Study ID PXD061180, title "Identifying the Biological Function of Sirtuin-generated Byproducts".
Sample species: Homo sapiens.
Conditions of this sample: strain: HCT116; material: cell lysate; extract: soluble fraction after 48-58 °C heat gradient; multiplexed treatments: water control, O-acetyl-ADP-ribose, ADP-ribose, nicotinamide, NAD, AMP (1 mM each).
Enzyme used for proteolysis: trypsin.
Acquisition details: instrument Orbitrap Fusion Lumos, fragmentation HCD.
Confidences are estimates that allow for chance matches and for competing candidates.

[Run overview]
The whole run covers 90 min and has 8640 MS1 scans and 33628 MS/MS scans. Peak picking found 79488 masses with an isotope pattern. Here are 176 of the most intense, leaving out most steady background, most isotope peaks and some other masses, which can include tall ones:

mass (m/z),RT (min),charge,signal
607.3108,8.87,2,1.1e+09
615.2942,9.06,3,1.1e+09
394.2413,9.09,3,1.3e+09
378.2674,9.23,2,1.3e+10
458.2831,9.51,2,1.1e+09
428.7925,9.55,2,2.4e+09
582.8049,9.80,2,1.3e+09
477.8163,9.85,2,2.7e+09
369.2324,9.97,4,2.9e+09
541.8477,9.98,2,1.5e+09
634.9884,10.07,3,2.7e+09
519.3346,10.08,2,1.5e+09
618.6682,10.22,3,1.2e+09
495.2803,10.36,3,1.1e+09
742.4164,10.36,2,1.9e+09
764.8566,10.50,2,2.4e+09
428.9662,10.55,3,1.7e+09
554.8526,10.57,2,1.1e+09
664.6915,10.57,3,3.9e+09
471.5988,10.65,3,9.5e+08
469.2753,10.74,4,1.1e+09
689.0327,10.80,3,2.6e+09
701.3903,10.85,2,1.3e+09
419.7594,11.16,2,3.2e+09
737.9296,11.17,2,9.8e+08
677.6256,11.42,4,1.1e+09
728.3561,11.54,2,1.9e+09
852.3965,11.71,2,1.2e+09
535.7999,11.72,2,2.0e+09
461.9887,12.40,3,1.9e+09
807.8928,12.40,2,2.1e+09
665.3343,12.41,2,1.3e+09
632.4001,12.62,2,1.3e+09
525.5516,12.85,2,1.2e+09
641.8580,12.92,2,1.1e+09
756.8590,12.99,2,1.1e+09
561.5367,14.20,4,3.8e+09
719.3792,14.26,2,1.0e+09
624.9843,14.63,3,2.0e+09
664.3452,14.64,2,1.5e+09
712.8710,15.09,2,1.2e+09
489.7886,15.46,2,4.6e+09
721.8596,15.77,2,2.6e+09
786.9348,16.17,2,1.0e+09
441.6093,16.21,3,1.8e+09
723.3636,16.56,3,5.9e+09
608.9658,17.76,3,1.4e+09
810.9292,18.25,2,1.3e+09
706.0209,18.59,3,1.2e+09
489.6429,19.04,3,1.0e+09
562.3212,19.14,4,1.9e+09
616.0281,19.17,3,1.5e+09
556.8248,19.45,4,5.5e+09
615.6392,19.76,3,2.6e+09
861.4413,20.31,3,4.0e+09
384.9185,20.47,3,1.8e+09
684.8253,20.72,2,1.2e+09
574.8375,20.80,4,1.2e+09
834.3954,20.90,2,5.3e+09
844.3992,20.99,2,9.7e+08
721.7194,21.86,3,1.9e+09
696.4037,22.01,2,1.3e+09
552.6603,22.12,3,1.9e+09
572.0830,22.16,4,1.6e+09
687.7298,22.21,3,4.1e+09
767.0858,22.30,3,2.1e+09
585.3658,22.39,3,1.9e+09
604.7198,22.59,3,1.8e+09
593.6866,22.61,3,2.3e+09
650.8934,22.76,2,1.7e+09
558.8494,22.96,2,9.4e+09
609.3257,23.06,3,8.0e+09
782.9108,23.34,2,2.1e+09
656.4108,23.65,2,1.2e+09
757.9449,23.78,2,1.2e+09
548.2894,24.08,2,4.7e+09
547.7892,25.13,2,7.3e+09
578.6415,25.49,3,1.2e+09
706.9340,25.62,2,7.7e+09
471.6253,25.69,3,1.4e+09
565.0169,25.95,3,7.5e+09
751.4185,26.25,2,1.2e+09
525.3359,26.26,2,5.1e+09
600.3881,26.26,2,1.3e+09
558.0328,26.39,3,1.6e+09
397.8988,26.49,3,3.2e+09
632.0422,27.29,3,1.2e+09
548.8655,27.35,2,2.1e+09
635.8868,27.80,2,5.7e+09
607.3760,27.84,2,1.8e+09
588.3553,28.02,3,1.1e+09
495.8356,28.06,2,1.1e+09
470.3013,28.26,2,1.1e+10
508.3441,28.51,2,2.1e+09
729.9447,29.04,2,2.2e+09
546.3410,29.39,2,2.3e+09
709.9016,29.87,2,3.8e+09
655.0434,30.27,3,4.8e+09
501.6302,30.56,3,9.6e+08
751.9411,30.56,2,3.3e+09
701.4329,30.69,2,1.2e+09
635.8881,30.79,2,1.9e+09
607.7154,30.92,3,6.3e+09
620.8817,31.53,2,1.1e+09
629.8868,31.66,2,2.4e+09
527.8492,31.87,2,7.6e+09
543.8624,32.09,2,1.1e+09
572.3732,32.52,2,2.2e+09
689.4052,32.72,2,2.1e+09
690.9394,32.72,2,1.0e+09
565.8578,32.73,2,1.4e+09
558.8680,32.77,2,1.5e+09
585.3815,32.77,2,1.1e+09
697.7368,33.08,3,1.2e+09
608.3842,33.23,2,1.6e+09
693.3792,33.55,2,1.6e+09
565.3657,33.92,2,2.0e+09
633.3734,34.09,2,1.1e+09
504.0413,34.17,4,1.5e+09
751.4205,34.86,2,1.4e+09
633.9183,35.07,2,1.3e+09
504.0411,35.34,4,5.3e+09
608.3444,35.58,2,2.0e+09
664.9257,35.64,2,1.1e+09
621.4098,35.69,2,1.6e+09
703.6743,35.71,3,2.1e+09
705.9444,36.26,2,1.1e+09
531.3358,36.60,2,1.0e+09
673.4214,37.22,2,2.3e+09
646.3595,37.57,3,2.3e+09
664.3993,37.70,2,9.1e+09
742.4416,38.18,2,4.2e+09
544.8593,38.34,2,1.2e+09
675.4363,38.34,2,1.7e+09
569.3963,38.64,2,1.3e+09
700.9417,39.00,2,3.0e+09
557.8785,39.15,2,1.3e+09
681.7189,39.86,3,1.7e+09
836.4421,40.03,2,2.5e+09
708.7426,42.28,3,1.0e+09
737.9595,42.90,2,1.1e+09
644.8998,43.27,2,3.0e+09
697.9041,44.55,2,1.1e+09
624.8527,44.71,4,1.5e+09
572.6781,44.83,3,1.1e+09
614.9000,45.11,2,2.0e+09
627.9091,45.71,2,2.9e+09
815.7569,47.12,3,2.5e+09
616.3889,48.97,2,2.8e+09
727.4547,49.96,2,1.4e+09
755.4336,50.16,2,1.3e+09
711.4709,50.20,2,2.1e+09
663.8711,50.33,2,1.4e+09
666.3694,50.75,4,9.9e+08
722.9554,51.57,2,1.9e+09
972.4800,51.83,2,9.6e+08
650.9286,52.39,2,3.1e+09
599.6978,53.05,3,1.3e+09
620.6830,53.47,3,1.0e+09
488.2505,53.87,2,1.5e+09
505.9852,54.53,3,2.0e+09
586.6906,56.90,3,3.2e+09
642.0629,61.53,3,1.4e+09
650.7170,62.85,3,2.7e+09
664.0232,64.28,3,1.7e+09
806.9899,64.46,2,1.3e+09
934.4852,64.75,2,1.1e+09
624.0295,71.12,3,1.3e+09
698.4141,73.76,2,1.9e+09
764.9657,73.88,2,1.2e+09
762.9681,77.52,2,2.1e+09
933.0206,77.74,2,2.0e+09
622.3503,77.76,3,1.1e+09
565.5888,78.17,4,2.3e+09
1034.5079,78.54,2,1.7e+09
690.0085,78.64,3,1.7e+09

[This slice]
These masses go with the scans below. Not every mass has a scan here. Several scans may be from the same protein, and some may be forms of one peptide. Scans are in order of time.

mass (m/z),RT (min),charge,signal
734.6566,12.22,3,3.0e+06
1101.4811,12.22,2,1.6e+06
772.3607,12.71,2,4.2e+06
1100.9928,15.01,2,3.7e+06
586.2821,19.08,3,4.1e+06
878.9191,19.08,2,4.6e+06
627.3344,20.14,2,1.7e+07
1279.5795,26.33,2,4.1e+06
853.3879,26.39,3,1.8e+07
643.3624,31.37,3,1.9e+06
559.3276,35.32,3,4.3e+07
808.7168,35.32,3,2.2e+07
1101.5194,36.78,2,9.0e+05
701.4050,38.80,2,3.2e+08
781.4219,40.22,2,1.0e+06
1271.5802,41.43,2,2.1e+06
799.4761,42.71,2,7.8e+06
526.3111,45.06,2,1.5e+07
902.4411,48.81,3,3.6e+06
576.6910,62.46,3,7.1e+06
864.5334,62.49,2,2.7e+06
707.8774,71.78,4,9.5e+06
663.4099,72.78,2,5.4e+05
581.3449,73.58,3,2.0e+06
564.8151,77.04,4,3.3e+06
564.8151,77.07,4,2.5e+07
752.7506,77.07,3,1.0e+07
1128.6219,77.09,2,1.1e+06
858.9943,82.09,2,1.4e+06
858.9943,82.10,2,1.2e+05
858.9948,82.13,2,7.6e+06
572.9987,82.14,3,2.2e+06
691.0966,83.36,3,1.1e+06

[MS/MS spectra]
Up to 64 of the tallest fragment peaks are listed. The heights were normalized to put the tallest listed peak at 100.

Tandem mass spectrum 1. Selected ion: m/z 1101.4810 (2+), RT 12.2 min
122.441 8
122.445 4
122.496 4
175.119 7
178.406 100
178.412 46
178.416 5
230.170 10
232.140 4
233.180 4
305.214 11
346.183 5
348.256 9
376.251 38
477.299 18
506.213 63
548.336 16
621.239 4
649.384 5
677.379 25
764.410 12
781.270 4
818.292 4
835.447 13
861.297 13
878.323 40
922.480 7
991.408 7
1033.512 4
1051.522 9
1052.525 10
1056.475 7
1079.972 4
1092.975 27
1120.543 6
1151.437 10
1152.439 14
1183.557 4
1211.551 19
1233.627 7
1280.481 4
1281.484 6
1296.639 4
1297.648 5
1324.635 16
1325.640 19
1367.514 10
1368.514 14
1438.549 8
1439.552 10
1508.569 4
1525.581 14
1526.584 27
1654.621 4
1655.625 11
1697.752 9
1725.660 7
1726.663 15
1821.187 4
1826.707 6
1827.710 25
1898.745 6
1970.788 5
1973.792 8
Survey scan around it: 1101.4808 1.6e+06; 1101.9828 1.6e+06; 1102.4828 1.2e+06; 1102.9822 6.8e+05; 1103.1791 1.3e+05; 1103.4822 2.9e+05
Potential peptides:
1. [TMTpro]-ATAESASEC[Carbamidomethyl]LPC[Carbamidomethyl]DC[Carbamidomethyl]NGR 99%
Annotation: y1 (175.119), y2 (232.140), y3 (346.183), y4 (506.213), y5 (621.239), y6 (781.270), y7 (878.323), y8 (991.408), y9 (1151.437), y10 (1280.481), y11 (1367.514), y12 (1438.549), y13 (1525.581), y14 (1654.621), y15 (1725.660), y16 (1826.707), b1 (376.251), b2 (477.299), b3 (548.336), b4 (677.379), b5 (764.410), b6 (835.447), b7 (922.480), b8 (1051.522), b9 (1211.551), b10 (1324.635), y7-NH3 (861.297), b8-H2O (1033.512), a1 (348.256), a4 (649.384), a9 (1183.557), a10 (1296.639), precursor-NH3++ (1092.975), whole tag (305.214), b8 isotope (1052.525), y9 isotope (1152.439), a10 isotope (1297.648), b10 isotope (1325.640), y11 isotope (1368.514), y12 isotope (1439.552)

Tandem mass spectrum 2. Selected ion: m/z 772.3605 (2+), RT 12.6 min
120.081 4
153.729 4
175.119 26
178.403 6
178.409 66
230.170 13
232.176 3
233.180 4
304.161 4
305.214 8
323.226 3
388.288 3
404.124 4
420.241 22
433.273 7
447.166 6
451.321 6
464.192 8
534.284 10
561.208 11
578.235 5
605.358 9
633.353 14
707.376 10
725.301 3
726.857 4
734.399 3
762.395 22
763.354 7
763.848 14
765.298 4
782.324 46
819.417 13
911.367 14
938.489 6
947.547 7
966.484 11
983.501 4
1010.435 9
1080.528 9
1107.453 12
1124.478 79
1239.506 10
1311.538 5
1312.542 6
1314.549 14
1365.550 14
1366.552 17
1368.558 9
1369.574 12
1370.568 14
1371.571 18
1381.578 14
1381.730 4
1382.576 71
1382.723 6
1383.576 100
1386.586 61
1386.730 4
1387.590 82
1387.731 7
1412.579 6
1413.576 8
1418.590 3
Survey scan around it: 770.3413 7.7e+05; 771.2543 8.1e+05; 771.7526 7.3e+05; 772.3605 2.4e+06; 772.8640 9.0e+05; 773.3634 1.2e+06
Potential peptides:
1. [TMTpro]-DNVEGFNC[Carbamidomethyl]ER 99%
Annotation: y1 (175.119), y2 (304.161), y3 (464.192), y4 (578.235), y5 (725.301), y6 (782.324), y7 (911.367), y8 (1010.435), y9 (1124.478), b1 (420.241), b2 (534.284), b3 (633.353), b4 (762.395), b5 (819.417), b6 (966.484), b7 (1080.528), y3-NH3 (447.166), y4-NH3 (561.208), y6-NH3 (765.298), y9-NH3 (1107.453), a3 (605.358), a4 (734.399), a6 (938.489), precursor-H2O++ (763.354), precursor-NH3++ (763.848), int. NC[Carbamidomethyl]E (404.124), imm. F (120.081), whole tag (305.214)

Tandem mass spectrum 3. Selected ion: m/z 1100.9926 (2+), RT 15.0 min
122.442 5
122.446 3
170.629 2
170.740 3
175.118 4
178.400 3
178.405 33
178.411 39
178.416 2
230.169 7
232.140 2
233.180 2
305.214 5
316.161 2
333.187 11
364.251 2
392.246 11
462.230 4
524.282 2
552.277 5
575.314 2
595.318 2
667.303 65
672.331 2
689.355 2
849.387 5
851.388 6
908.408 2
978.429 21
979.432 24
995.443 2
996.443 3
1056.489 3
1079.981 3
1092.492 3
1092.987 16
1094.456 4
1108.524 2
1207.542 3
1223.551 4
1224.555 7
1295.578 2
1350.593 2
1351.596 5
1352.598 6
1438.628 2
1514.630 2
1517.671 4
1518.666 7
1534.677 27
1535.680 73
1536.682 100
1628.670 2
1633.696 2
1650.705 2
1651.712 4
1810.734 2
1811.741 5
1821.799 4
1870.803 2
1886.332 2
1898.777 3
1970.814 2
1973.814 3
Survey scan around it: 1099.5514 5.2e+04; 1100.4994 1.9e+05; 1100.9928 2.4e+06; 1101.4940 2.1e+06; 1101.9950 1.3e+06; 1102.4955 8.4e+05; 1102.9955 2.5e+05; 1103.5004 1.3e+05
Potential peptides:
1. [TMTpro]-SC[Carbamidomethyl]DPSGSIDEC[Carbamidomethyl]NIETGR 99%
Annotation: y1 (175.118), y2 (232.140), y3 (333.187), y4 (462.230), y5 (575.314), y6 (689.355), y7 (849.387), y8 (978.429), y12 (1350.593), y14 (1534.677), b1 (392.246), b2 (552.277), b3 (667.303), b5 (851.388), b6 (908.408), b7 (995.443), b8 (1108.524), b9 (1223.551), b10 (1352.598), y3-NH3 (316.161), y6-NH3 (672.331), a1 (364.251), a2 (524.282), whole tag (305.214), y8 isotope (979.432), b7 isotope (996.443)

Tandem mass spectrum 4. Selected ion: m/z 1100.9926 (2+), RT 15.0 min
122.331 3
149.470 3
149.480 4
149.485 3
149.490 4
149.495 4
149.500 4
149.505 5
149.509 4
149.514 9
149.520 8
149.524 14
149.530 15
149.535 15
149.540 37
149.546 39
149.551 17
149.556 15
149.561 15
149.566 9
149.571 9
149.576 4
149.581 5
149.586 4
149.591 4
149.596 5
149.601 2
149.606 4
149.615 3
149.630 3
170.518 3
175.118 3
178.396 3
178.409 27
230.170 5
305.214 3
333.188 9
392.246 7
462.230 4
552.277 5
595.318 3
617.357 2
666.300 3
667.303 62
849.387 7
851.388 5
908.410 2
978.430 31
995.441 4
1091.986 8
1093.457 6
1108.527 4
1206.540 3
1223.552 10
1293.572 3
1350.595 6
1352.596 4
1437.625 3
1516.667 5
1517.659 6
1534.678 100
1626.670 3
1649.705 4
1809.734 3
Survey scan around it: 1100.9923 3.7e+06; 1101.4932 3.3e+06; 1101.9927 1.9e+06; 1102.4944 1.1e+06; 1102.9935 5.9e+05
Same precursor as scan 3 and at about the same time. Recurring here: scan 3's b10, y1, y3, y4, y7, y8, y12 and y14.
Potential peptides:
1. [TMTpro]-SC[Carbamidomethyl]DPSGSIDEC[Carbamidomethyl]NIETGR 99%
Annotation: y1 (175.118), y3 (333.188), y4 (462.230), y7 (849.387), y8 (978.430), y9 (1093.457), y10 (1206.540), y11 (1293.572), y12 (1350.595), y13 (1437.625), y14 (1534.678), y15 (1649.705), y16 (1809.734), b1 (392.246), b2 (552.277), b3 (667.303), b5 (851.388), b6 (908.410), b7 (995.441), b8 (1108.527), b9 (1223.552), b10 (1352.596), b12 (1626.670), y14-H2O (1516.667), y14-NH3 (1517.659), precursor-H2O++ (1091.986), whole tag (305.214)

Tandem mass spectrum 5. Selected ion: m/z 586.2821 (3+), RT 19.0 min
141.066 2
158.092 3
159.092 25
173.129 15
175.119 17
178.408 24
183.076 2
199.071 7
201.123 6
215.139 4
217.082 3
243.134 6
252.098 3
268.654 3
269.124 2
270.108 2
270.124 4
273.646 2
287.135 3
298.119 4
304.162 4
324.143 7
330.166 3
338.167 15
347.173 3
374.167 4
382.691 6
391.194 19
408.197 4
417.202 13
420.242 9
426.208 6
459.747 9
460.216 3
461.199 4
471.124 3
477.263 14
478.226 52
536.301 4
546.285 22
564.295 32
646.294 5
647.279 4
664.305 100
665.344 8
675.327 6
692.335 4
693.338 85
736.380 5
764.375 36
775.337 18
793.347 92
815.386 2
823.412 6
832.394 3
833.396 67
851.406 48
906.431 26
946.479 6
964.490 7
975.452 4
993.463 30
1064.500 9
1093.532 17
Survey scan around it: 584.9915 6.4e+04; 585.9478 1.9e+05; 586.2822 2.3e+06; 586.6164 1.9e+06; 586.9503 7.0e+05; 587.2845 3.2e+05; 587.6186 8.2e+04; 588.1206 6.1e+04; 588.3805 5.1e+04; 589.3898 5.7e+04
Potential peptides:
1. [TMTpro]-DGSEASLEWSSER 99%
Annotation: y1 (175.119), y2 (304.162), y3 (391.194), y4 (478.226), y5 (664.305), y6 (793.347), y7 (906.431), y8 (993.463), y9 (1064.500), b1 (420.242), b2 (477.263), b3 (564.295), b4 (693.338), b5 (764.375), b6 (851.406), b7 (964.490), b8 (1093.532), y1-NH3 (158.092), y2-NH3 (287.135), y3-NH3 (374.167), y4-H2O (460.216), y4-NH3 (461.199), y5-H2O (646.294), y5-NH3 (647.279), y5-NH3++ (324.143), y6-H2O (775.337), y8-H2O (975.452), b3-H2O (546.285), b4-H2O (675.327), b6-H2O (833.396), b7-H2O (946.479), a3 (536.301), a4 (665.344), a5 (736.380), a6 (823.412), int. SL-CO (173.129), int. SE-H2O (199.071), int. SL (201.123), int. LE-CO (215.139), int. SE (217.082), int. LE (243.134), int. SLE (330.166), imm. W (159.092)

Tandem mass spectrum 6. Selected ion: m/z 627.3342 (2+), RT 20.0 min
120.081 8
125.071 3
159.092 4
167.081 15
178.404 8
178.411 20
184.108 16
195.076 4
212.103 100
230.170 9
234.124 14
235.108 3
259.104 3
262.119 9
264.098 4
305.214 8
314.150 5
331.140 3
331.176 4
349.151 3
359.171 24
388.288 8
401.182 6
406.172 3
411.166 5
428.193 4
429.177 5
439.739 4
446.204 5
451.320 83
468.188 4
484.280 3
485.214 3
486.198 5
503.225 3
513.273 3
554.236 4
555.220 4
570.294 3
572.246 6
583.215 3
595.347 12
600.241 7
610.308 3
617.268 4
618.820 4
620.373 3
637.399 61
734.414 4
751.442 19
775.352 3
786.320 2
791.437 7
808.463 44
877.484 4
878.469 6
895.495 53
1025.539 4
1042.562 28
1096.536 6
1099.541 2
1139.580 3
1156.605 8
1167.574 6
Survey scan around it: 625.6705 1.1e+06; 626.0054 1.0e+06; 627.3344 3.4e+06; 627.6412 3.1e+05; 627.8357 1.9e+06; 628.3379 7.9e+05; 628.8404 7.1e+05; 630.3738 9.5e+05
Potential peptides:
1. PNFSGNWK[TMTpro] 99%
Annotation: y1 (451.320), y2 (637.399), y3 (751.442), y4 (808.463), y5 (895.495), y6 (1042.562), y7 (1156.605), b2 (212.103), b3 (359.171), b4 (446.204), b5 (503.225), b6 (617.268), y2-NH3 (620.373), y3-NH3 (734.414), y4-NH3 (791.437), y5-H2O (877.484), y5-NH3 (878.469), y5-NH3++ (439.739), y6-NH3 (1025.539), y6-NH3++ (513.273), y7-NH3 (1139.580), y7-NH3++ (570.294), b2-NH3 (195.076), b4-H2O (428.193), b4-NH3 (429.177), b5-H2O (485.214), b5-NH3 (486.198), b6-NH3 (600.241), b7-NH3 (786.320), a2 (184.108), a3 (331.176), precursor-NH3++ (618.820), int. NF-CO (234.124), int. FS (235.108), int. SGN (259.104), int. NF (262.119), int. NFS-H2O (331.140), int. NFS (349.151), int. NFSG (406.172), imm. F (120.081), imm. W (159.092), whole tag (305.214)

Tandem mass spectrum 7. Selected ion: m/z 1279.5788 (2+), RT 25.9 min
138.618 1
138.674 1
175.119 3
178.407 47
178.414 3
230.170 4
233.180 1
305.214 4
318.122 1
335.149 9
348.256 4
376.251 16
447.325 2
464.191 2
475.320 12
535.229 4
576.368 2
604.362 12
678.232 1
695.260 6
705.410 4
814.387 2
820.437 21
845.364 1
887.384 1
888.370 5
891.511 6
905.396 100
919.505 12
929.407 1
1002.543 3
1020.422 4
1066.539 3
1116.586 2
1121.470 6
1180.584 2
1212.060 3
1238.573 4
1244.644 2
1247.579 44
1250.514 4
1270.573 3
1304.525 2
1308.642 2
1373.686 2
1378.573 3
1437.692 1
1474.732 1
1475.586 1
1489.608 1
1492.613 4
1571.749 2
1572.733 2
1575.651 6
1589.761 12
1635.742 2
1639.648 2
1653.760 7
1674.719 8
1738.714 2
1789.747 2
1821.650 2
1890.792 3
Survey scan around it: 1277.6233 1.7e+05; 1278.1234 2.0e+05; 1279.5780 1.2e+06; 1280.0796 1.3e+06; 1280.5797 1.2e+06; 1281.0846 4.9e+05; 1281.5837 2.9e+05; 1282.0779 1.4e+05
Potential peptides:
1. [TMTpro]-AVETDVM[Oxidation]NQETDPLC[Carbamidomethyl]AEC[Carbamidomethyl]R 99%
Annotation: y1 (175.119), y2 (335.149), y3 (464.191), y4 (535.229), y5 (695.260), y7 (905.396), y8 (1020.422), y9 (1121.470), y10 (1250.514), y11 (1378.573), y12 (1492.613), y13 (1639.648), y14 (1738.714), b1 (376.251), b2 (475.320), b3 (604.362), b4 (705.410), b5 (820.437), b6 (919.505), b7 (1066.539), b8 (1180.584), b9 (1308.642), b10 (1437.692), b12 (1653.760), y2-NH3 (318.122), y5-NH3 (678.232), y7-H2O (887.384), y7-NH3 (888.370), y12-NH3 (1475.586), y13-CH4SO (1575.651), y14-CH4SO (1674.719), y15-CH4SO (1789.747), y16-CH4SO (1890.792), b7-CH4SO (1002.543), b8-CH4SO (1116.586), b9-CH4SO (1244.644), b10-CH4SO (1373.686), b11-CH4SO (1474.732), b12-CH4SO (1589.761), b12-H2O (1635.742), a1 (348.256), a2 (447.325), a3 (576.368), a6 (891.511), precursor-CH4SO++ (1247.579), precursor-H2O++ (1270.573), whole tag (305.214)

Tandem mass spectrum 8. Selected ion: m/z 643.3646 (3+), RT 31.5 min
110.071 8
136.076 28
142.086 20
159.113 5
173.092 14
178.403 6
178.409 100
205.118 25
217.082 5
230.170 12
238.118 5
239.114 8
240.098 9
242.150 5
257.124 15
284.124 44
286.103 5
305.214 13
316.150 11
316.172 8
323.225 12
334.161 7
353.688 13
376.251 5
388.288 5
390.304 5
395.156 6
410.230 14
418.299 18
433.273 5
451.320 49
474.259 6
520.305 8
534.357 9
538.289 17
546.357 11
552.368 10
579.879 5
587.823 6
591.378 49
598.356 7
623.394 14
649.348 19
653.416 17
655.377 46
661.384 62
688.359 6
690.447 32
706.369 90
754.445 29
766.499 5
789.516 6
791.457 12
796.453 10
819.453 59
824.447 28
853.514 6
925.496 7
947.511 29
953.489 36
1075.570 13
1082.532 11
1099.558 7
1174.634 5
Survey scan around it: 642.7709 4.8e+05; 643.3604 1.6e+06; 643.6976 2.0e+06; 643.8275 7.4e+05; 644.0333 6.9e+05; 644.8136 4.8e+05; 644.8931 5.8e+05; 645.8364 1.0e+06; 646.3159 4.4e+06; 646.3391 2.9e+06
Potential peptides:
1. [TMTpro]-AGSEGLQQVVGM[Oxidation]K[TMTpro] 99%
Annotation: y1 (451.320), y2 (598.356), y3 (655.377), y4 (754.445), y5 (853.514), b1 (376.251), b2 (433.273), b3 (520.305), b4 (649.348), b5 (706.369), b6 (819.453), b7 (947.511), b8 (1075.570), b9 (1174.634), y2-CH4SO (534.357), y3-CH4SO (591.378), y4-CH4SO (690.447), y5-CH4SO (789.516), b5-H2O (688.359), a6 (791.457), whole tag (305.214)

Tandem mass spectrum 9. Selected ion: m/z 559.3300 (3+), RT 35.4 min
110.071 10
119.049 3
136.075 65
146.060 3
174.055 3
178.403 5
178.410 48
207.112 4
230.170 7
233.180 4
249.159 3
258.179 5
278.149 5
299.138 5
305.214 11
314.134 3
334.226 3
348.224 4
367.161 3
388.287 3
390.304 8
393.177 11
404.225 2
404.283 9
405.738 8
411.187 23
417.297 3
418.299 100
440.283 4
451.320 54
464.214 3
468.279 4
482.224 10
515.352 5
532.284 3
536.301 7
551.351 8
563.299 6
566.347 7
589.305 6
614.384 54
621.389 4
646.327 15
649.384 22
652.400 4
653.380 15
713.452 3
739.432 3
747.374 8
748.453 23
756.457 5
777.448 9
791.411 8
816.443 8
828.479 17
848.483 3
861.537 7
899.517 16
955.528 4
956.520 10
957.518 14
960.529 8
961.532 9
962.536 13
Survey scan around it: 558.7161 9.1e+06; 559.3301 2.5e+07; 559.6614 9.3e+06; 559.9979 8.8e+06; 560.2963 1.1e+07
Potential peptides: no peptide assigned

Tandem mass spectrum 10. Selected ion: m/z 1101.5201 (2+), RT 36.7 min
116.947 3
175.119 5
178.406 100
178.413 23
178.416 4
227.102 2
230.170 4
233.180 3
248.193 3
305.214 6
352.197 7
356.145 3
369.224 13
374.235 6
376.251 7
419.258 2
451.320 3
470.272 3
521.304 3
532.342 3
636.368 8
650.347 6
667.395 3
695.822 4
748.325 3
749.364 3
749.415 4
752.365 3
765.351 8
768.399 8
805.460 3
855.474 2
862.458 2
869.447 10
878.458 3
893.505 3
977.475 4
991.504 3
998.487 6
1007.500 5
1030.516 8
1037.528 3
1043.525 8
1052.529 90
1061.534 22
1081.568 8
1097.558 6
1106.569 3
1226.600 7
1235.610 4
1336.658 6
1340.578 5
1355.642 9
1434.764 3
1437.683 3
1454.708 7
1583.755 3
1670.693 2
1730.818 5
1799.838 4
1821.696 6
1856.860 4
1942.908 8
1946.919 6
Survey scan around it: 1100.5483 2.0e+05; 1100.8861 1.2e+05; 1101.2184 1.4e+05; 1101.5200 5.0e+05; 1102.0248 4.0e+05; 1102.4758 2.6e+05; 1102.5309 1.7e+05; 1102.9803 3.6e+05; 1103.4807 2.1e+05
Potential peptides:
1. [TMTpro]-NLGTGDEMVTDQAFEDR 80%
Annotation: y1 (175.119), y6 (765.351), y11 (1340.578), y15 (1670.693), b1 (419.258), b2 (532.342), b6 (862.458), b7 (991.504), b11 (1437.683), y6-NH3 (748.325), whole tag (305.214)

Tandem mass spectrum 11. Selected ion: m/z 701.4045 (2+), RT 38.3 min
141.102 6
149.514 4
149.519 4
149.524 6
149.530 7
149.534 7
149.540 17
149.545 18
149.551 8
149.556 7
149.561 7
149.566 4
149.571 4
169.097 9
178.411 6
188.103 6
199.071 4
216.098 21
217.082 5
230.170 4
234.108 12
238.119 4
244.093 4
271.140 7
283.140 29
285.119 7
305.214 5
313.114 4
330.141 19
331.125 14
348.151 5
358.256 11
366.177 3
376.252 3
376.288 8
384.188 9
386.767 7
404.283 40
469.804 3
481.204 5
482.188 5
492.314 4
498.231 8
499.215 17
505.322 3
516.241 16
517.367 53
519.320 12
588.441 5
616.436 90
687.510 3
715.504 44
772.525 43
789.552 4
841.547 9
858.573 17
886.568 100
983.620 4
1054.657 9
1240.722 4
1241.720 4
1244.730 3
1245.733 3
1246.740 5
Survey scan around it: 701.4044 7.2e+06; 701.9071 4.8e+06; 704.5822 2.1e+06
Potential peptides:
1. [TMTpro]-VIVVGNPANTN 99%
Annotation: y2 (234.108), y3 (348.151), y5 (516.241), b1 (404.283), b2 (517.367), b3 (616.436), b4 (715.504), b5 (772.525), b6 (886.568), b7 (983.620), b8 (1054.657), y2-H2O (216.098), y2-NH3 (217.082), y3-H2O (330.141), y3-NH3 (331.125), y5-H2O (498.231), y5-NH3 (499.215), a1 (376.288), a3 (588.441), a4 (687.510), a6 (858.573), int. PA-CO (141.102), int. PA (169.097), int. VGN (271.140), int. NPA (283.140), int. PANT (384.188), whole tag (305.214)

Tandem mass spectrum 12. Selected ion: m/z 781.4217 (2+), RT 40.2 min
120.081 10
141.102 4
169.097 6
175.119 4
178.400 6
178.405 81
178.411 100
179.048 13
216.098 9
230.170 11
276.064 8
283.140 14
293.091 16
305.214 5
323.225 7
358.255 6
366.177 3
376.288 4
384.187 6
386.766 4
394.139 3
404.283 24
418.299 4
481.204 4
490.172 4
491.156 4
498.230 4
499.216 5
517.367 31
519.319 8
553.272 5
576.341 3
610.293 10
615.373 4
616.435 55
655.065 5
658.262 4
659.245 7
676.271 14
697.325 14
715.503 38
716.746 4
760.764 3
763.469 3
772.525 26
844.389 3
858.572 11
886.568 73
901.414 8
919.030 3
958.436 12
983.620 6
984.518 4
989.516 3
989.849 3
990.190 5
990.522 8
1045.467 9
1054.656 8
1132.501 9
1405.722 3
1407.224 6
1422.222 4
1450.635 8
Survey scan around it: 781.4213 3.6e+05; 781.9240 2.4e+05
Compared with scan 11, the neutral mass is about 160.03 Da heavier. The peaks in common include that scan's b1, b2, b3, b4, b5, b6, b7 and b8. Shifted by that mass: scan 11's y2 to 394.139 (y3 here), y5 to 676.271 (y6 here).
Potential peptides:
1. [TMTpro]-VIVVGNPANTNC[Carbamidomethyl] 99%
Annotation: y1 (179.048), y2 (293.091), y3 (394.139), y6 (676.271), y10 (1045.467), b1 (404.283), b2 (517.367), b3 (616.435), b4 (715.503), b5 (772.525), b6 (886.568), b7 (983.620), b8 (1054.656), y2-NH3 (276.064), y4-H2O (490.172), y4-NH3 (491.156), y6-H2O (658.262), y6-NH3 (659.245), a1 (376.288), a6 (858.572), int. PA-CO (141.102), int. PA (169.097), int. NT (216.098), int. NPA (283.140), int. PANT (384.187), int. PANTN (498.230), whole tag (305.214)

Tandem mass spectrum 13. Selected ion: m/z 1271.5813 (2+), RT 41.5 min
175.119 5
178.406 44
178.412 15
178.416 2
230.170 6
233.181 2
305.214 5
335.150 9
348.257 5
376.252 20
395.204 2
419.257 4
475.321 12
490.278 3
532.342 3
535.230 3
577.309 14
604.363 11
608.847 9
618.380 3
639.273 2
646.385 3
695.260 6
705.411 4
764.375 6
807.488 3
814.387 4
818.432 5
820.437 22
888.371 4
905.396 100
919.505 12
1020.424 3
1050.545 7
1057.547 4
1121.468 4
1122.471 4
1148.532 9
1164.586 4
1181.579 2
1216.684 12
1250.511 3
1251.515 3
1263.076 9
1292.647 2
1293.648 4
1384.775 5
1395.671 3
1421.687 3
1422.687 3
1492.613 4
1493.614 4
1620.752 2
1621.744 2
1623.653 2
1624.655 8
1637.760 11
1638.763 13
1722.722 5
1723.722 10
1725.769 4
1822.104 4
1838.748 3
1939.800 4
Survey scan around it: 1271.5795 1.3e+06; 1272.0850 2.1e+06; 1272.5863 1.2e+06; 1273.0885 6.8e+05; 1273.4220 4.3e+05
Against scan 7, this peptide measures about 15.99 Da lighter. Recurring here: scan 7's y2, y4, y5, y7, y8, y9, y10 and y12. Shifted by that mass: that scan's b7 to 1050.545, b8 to 1164.586, b9 to 1292.647, b10 to 1421.687, b12 to 1637.760.
Potential peptides:
1. [TMTpro]-AVETDVMNQETDPLC[Carbamidomethyl]AEC[Carbamidomethyl]R 99%
Annotation: y1 (175.119), y2 (335.150), y4 (535.230), y5 (695.260), y7 (905.396), y8 (1020.424), y9 (1121.468), y10 (1250.511), y12 (1492.613), y13 (1623.653), y14 (1722.722), b1 (376.252), b2 (475.321), b3 (604.363), b4 (705.411), b5 (820.437), b6 (919.505), b7 (1050.545), b8 (1164.586), b9 (1292.647), b10 (1421.687), b12 (1637.760), y7-NH3 (888.371), b12-NH3 (1620.752), a1 (348.257), precursor-NH3++ (1263.076), whole tag (305.214), y9 isotope (1122.471), y10 isotope (1251.515), b9 isotope (1293.648), b10 isotope (1422.687), y12 isotope (1493.614), b12-NH3 isotope (1621.744), b12 isotope (1638.763), y14 isotope (1723.722)

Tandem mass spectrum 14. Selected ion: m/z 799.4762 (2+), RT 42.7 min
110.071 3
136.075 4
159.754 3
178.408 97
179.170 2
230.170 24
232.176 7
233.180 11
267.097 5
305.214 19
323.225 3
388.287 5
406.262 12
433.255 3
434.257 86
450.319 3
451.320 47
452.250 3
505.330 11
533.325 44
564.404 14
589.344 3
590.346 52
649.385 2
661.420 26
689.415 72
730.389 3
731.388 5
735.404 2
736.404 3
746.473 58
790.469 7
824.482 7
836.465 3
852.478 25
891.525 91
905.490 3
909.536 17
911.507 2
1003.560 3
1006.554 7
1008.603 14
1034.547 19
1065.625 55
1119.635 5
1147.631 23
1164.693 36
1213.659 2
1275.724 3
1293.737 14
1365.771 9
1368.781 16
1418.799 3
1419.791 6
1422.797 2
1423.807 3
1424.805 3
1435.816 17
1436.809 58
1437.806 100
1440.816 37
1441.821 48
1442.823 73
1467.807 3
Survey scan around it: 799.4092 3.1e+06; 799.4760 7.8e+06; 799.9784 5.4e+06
Potential peptides:
1. [TMTpro]-EVGVYE[Dehydrated]ALK[TMTpro] 90%
Annotation: y1 (451.320), y2 (564.404), y4 (746.473), y5 (909.536), y6 (1008.603), y7 (1065.625), y8 (1164.693), b1 (434.257), b2 (533.325), b3 (590.346), b4 (689.415), b5 (852.478), b7 (1034.547), b8 (1147.631), y5-H2O (891.525), a1 (406.262), a2 (505.330), a4 (661.420), a5 (824.482), a7 (1006.554), a8 (1119.635), precursor-H2O++ (790.469), imm. Y (136.075), whole tag (305.214)

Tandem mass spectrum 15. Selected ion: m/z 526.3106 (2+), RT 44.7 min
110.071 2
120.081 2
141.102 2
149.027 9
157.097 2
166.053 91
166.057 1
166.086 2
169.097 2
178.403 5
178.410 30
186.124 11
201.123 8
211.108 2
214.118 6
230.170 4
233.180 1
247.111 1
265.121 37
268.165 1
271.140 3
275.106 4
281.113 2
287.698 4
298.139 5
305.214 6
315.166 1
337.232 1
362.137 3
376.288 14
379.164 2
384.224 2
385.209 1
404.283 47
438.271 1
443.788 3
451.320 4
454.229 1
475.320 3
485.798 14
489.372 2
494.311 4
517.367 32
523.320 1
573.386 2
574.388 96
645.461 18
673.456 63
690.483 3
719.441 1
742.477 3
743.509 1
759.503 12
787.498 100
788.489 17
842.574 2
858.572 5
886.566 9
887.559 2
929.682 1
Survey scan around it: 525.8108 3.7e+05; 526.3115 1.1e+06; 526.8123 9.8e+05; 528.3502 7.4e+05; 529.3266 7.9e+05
Potential peptides:
1. [TMTpro]-VLGVNVM[Oxidation] 99%
Annotation: y1 (166.053), y2 (265.121), y3 (379.164), b1 (404.283), b2 (517.367), b3 (574.388), b4 (673.456), b5 (787.498), b6 (886.566), y2-CH4SO (201.123), y2-H2O (247.111), y3-CH4SO (315.166), y3-NH3 (362.137), a1 (376.288), a2 (489.372), a4 (645.461), a5 (759.503), a6 (858.572), precursor-CH4SO++ (494.311), int. GV (157.097), int. VN-CO (186.124), int. VN (214.118), int. GVN (271.140), int. LGVN (384.224), whole tag (305.214)

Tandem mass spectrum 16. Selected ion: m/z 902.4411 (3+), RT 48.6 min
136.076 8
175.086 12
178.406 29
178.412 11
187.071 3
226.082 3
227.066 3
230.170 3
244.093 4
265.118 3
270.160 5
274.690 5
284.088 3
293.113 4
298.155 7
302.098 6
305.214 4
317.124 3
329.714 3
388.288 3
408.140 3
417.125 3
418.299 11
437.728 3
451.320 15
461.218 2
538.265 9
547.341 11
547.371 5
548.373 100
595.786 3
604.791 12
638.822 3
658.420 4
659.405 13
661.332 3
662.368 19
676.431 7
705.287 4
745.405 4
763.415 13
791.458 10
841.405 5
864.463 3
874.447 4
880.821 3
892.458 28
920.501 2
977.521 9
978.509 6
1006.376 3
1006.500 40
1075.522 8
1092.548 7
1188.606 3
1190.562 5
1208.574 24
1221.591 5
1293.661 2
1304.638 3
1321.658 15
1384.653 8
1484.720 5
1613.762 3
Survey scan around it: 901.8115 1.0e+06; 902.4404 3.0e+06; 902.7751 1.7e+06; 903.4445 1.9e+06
Potential peptides: no peptide assigned

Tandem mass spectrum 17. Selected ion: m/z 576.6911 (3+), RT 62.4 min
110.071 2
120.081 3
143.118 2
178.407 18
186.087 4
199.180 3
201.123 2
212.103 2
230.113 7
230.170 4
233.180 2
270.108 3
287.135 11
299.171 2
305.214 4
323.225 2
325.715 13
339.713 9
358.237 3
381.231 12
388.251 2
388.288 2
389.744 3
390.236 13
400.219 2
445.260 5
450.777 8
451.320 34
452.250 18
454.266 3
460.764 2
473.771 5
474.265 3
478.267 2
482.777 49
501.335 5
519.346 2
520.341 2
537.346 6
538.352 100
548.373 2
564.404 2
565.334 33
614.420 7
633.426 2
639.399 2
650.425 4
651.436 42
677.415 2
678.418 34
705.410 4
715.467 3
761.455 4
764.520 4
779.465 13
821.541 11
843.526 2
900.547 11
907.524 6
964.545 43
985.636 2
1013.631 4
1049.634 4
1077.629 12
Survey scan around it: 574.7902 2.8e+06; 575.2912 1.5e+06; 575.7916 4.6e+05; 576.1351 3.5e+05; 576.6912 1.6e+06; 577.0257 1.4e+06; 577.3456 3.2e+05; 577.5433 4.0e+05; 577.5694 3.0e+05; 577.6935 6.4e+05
Potential peptides:
1. [TMTpro]-M[Oxidation]LITQGLISK[TMTpro] 99%
Annotation: y1 (451.320), y2 (538.352), y3 (651.436), y4 (764.520), y5 (821.541), b1 (452.250), b2 (565.334), b3 (678.418), b4 (779.465), b5 (907.524), b6 (964.545), b7 (1077.629), y2-H2O (520.341), y3-H2O (633.426), b2-CH4SO (501.335), b3-CH4SO (614.420), b4-CH4SO (715.467), b4-H2O (761.455), b5-CH4SO (843.526), b6-CH4SO (900.547), b7-CH4SO (1013.631), a3 (650.425), a7 (1049.634), int. QG (186.087), int. IS (201.123), int. TQ-H2O (212.103), int. TQ (230.113), int. TQG (287.135), int. QGL (299.171), int. ITQG (400.219), whole tag (305.214)

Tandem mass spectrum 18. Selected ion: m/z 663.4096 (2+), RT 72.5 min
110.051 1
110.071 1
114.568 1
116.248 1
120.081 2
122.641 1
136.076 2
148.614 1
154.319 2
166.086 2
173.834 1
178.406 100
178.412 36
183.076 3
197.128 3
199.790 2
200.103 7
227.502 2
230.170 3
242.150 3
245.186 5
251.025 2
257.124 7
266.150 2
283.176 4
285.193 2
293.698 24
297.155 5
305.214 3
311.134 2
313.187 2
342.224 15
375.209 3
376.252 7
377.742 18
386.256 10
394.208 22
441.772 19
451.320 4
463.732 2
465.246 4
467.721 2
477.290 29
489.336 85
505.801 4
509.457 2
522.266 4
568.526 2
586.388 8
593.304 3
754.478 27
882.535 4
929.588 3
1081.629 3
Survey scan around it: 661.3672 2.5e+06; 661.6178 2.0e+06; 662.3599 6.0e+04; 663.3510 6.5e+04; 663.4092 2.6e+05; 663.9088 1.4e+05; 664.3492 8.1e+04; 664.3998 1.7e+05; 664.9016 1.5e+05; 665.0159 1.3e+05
Potential peptides:
1. [TMTpro]-ALPPAQAGALL 99%
Annotation: y2 (245.186), b1 (376.252), b2 (489.336), b3 (586.388), b5 (754.478), b6 (882.535), b9 (1081.629), int. AGA (200.103), int. GAL (242.150), int. QAG (257.124), int. PPA (266.150), int. PAQ (297.155), int. AGAL (313.187), int. PPAQ (394.208), int. PPAQA (465.246), int. PPAQAG (522.266), whole tag (305.214)

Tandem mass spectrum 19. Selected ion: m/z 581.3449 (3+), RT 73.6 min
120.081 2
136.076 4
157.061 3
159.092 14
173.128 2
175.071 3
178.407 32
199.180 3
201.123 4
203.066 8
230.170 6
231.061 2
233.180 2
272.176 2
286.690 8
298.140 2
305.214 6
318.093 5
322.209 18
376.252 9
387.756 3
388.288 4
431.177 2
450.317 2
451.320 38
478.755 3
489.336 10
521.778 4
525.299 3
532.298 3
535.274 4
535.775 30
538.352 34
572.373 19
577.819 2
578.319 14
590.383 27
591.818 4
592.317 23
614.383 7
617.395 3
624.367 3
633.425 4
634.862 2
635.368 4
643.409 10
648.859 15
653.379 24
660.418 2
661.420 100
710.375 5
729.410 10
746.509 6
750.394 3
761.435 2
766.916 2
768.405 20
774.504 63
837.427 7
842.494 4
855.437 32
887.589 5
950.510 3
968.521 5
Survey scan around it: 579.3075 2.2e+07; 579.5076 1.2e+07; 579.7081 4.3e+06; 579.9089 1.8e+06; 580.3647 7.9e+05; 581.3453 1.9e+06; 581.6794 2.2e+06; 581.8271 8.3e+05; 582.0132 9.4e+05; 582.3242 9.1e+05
Potential peptides:
1. [TMTpro]-ALTALLSDDSK[TMTpro] 99%
Annotation: y1 (451.320), y2 (538.352), y3 (653.379), y4 (768.405), y5 (855.437), y6 (968.521), b1 (376.252), b2 (489.336), b3 (590.383), b4 (661.420), b5 (774.504), b6 (887.589), y3-H2O (635.368), y4-H2O (750.394), y5-H2O (837.427), y6-H2O (950.510), y7-H2O++ (532.298), b3-H2O (572.373), b4-H2O (643.409), a4 (633.425), a5 (746.509), int. LS-CO (173.128), int. SD-CO (175.071), int. LS (201.123), int. SD (203.066), int. DD (231.061), int. SDD (318.093), int. LSDD (431.177), whole tag (305.214)

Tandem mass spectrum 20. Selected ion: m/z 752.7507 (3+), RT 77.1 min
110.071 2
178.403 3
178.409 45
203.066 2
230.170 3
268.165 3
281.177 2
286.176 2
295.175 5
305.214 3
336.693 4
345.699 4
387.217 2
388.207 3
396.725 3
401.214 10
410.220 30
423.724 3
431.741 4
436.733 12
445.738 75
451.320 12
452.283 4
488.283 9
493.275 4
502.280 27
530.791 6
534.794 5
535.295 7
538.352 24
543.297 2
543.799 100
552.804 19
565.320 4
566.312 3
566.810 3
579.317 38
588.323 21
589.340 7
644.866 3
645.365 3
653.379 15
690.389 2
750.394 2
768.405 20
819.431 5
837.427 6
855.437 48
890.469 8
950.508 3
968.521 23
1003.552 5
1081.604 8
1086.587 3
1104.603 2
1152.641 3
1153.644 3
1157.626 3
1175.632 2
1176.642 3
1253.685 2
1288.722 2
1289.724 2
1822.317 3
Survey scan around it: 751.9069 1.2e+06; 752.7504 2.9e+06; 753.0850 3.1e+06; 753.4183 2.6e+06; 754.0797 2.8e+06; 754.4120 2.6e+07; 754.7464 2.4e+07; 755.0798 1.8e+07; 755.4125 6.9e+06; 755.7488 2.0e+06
Against scan 19, this peptide measures about 514.22 Da heavier. Shared peaks include that scan's y1, y2, y3, y4, y5 and y6. Shifted by that mass: scan 19's b1 to 890.469 (b5 here), b2 to 1003.552 (b6 here), b3 to 1104.603 (b7 here), b4 to 1175.632 (b8 here), b5 to 1288.722 (b9 here).
Potential peptides:
1. [TMTpro]-FHTEALTALLSDDSK[TMTpro] 99%
Annotation: y1 (451.320), y2 (538.352), y3 (653.379), y4 (768.405), y5 (855.437), y6 (968.521), y7 (1081.604), y8 (1152.641), y9 (1253.685), b1 (452.283), b2 (589.340), b2++ (295.175), b3 (690.389), b3++ (345.699), b4 (819.431), b4++ (410.220), b5 (890.469), b5++ (445.738), b6 (1003.552), b6++ (502.280), b7 (1104.603), b7++ (552.804), b8 (1175.632), b8++ (588.323), b9 (1288.722), b9++ (644.866), y4-H2O (750.394), y5-H2O (837.427), y6-H2O (950.508), b3-H2O++ (336.693), b4-H2O++ (401.214), b5-H2O++ (436.733), b6-H2O++ (493.275), b7-H2O (1086.587), b7-H2O++ (543.799), b8-H2O (1157.626), b8-H2O++ (579.317), int. SD (203.066), int. ALT-H2O (268.165), int. ALT (286.176), imm. H (110.071), whole tag (305.214), b9++ isotope (645.365), y8 isotope (1153.644), b8 isotope (1176.642), b9 isotope (1289.724)

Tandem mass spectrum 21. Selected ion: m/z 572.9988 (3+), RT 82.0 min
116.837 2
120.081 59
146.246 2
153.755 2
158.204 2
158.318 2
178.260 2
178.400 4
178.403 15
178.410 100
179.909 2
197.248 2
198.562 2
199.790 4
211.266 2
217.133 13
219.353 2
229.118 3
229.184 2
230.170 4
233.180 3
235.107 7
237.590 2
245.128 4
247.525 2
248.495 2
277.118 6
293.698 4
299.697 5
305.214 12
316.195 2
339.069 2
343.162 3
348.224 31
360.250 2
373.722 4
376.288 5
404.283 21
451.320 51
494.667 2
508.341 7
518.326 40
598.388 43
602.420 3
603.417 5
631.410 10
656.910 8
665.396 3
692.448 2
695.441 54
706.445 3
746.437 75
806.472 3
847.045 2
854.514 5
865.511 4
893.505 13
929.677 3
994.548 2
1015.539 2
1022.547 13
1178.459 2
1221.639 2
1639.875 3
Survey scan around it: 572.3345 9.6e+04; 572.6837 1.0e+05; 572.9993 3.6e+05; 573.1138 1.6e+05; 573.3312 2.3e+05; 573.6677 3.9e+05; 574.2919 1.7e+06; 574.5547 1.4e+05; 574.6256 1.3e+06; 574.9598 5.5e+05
Potential peptides:
1. [TMTpro]-VNIDFEPFK[TMTpro] 99%
Annotation: y1 (451.320), y2 (598.388), y2++ (299.697), y3 (695.441), y3++ (348.224), b1 (404.283), b2 (518.326), b3 (631.410), b4 (746.437), b5 (893.505), b6 (1022.547), y4-H2O (806.472), a1 (376.288), a3 (603.417), a5 (865.511), a6 (994.548), int. PF-CO (217.133), int. ID (229.118), int. PF (245.128), int. FE (277.118), int. NID (343.162), imm. F (120.081), whole tag (305.214)

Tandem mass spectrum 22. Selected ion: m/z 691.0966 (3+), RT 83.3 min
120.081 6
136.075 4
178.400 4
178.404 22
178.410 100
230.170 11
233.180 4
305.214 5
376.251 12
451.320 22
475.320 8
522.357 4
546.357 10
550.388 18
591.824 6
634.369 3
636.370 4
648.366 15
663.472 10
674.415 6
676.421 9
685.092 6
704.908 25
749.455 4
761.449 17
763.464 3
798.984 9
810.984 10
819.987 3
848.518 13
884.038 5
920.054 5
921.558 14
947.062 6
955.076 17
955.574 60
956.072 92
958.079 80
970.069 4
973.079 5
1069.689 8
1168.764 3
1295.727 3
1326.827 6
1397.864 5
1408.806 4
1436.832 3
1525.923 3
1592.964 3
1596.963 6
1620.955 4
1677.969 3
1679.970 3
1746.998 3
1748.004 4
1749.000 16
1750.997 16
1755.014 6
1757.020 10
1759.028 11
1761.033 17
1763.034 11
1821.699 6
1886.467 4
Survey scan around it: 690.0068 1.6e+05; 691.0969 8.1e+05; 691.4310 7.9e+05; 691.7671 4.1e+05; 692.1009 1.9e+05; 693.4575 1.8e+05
Potential peptides:
1. [TMTpro]-GIAGEK[TMTpro]FD[Dehydrated]IVK[TMTpro] 55%
2. [TMTpro]-GIAGE[Dehydrated]K[TMTpro]FDIVK[TMTpro] 35%
Same sequence; the site is what is uncertain.
Annotation for the first candidate: y1 (451.320), y2 (550.388), y3 (663.472), y8 (1525.923), y8++ (763.464), y9 (1596.963), y9++ (798.984), b2 (475.320), b3 (546.357), b8 (1408.806), b8++ (704.908), b9++ (761.449), b10 (1620.955), b10++ (810.984), a10 (1592.964), precursor-H2O+++ (685.092), imm. F (120.081), whole tag (305.214)

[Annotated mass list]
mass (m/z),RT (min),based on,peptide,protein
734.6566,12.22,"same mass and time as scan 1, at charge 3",[TMTpro]-ATAESASEC[Carbamidomethyl]LPC[Carbamidomethyl]DC[Carbamidomethyl]NGR,LAMC1
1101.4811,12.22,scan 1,[TMTpro]-ATAESASEC[Carbamidomethyl]LPC[Carbamidomethyl]DC[Carbamidomethyl]NGR,LAMC1
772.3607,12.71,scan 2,[TMTpro]-DNVEGFNC[Carbamidomethyl]ER,LAMC1
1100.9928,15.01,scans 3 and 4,[TMTpro]-SC[Carbamidomethyl]DPSGSIDEC[Carbamidomethyl]NIETGR,LAMC1
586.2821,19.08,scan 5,[TMTpro]-DGSEASLEWSSER,LAMC1
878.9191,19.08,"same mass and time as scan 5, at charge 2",[TMTpro]-DGSEASLEWSSER,LAMC1
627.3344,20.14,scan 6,PNFSGNWK[TMTpro],CRABP2
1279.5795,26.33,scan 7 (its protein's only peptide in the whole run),[TMTpro]-AVETDVM[Oxidation]NQETDPLC[Carbamidomethyl]AEC[Carbamidomethyl]R,RPUSD2 (rests on one peptide)
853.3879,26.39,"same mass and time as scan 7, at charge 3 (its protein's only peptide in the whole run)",[TMTpro]-AVETDVM[Oxidation]NQETDPLC[Carbamidomethyl]AEC[Carbamidomethyl]R,RPUSD2 (rests on one peptide)
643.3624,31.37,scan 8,[TMTpro]-AGSEGLQQVVGM[Oxidation]K[TMTpro],IRGQ
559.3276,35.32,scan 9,no label,-
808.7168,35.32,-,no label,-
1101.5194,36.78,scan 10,[TMTpro]-NLGTGDEMVTDQAFEDR (uncertain),"LAMC1, if the peptide is right"
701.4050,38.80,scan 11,[TMTpro]-VIVVGNPANTN,MDH1
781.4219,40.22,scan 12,[TMTpro]-VIVVGNPANTNC[Carbamidomethyl],MDH1
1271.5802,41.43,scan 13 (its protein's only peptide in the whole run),[TMTpro]-AVETDVMNQETDPLC[Carbamidomethyl]AEC[Carbamidomethyl]R,RPUSD2 (rests on one peptide)
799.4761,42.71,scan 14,[TMTpro]-EVGVYE[Dehydrated]ALK[TMTpro],MDH1
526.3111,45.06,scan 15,[TMTpro]-VLGVNVM[Oxidation],CRABP2
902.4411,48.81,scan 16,no label,-
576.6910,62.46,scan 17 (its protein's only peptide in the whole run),[TMTpro]-M[Oxidation]LITQGLISK[TMTpro],OCIAD1 (rests on one peptide)
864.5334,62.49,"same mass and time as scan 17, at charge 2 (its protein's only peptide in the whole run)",[TMTpro]-M[Oxidation]LITQGLISK[TMTpro],OCIAD1 (rests on one peptide)
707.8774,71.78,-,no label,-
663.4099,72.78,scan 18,[TMTpro]-ALPPAQAGALL,IRGQ
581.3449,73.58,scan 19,[TMTpro]-ALTALLSDDSK[TMTpro],ETF1
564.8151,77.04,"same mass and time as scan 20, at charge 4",[TMTpro]-FHTEALTALLSDDSK[TMTpro],ETF1
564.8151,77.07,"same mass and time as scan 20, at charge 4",[TMTpro]-FHTEALTALLSDDSK[TMTpro],ETF1
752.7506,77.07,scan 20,[TMTpro]-FHTEALTALLSDDSK[TMTpro],ETF1
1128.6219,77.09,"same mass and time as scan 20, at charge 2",[TMTpro]-FHTEALTALLSDDSK[TMTpro],ETF1
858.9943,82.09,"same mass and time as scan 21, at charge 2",[TMTpro]-VNIDFEPFK[TMTpro],ETF1
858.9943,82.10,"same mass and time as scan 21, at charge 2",[TMTpro]-VNIDFEPFK[TMTpro],ETF1
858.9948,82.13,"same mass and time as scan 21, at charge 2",[TMTpro]-VNIDFEPFK[TMTpro],ETF1
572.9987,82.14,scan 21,[TMTpro]-VNIDFEPFK[TMTpro],ETF1
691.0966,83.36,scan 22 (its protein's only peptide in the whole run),[TMTpro]-GIAGEK[TMTpro]FD[Dehydrated]IVK[TMTpro] (site uncertain),ARFIP2 (rests on one peptide)

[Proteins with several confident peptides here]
- Scans 1, 2, 3, 4 and 5: 4 peptides of Laminin subunit gamma-1 (LAMC1, P11047). These scans cover residues 331-347, 446-462, 467-476 and 532-544 of its 1609 residues. Scan 10 may belong here too.
- Scans 6 and 15: 2 peptides of Cellular retinoic acid-binding protein 2 (CRABP2, P29373). These scans cover residues 2-9 and 22-28 of its 138 residues.
- Scans 8 and 18: 2 peptides of Immunity-related GTPase family Q protein (IRGQ, Q8WZA9). These scans cover residues 389-401 and 449-459 of its 623 residues.
- Scans 11, 12 and 14: 3 peptides of Malate dehydrogenase, cytoplasmic (MDH1, P40925). These scans cover residues 126-137 and 206-214 of its 334 residues.
- Scans 19, 20 and 21: 3 peptides of Eukaryotic peptide chain release factor subunit 1 (ETF1, P62495). These scans cover residues 110-118 and 131-145 of its 437 residues.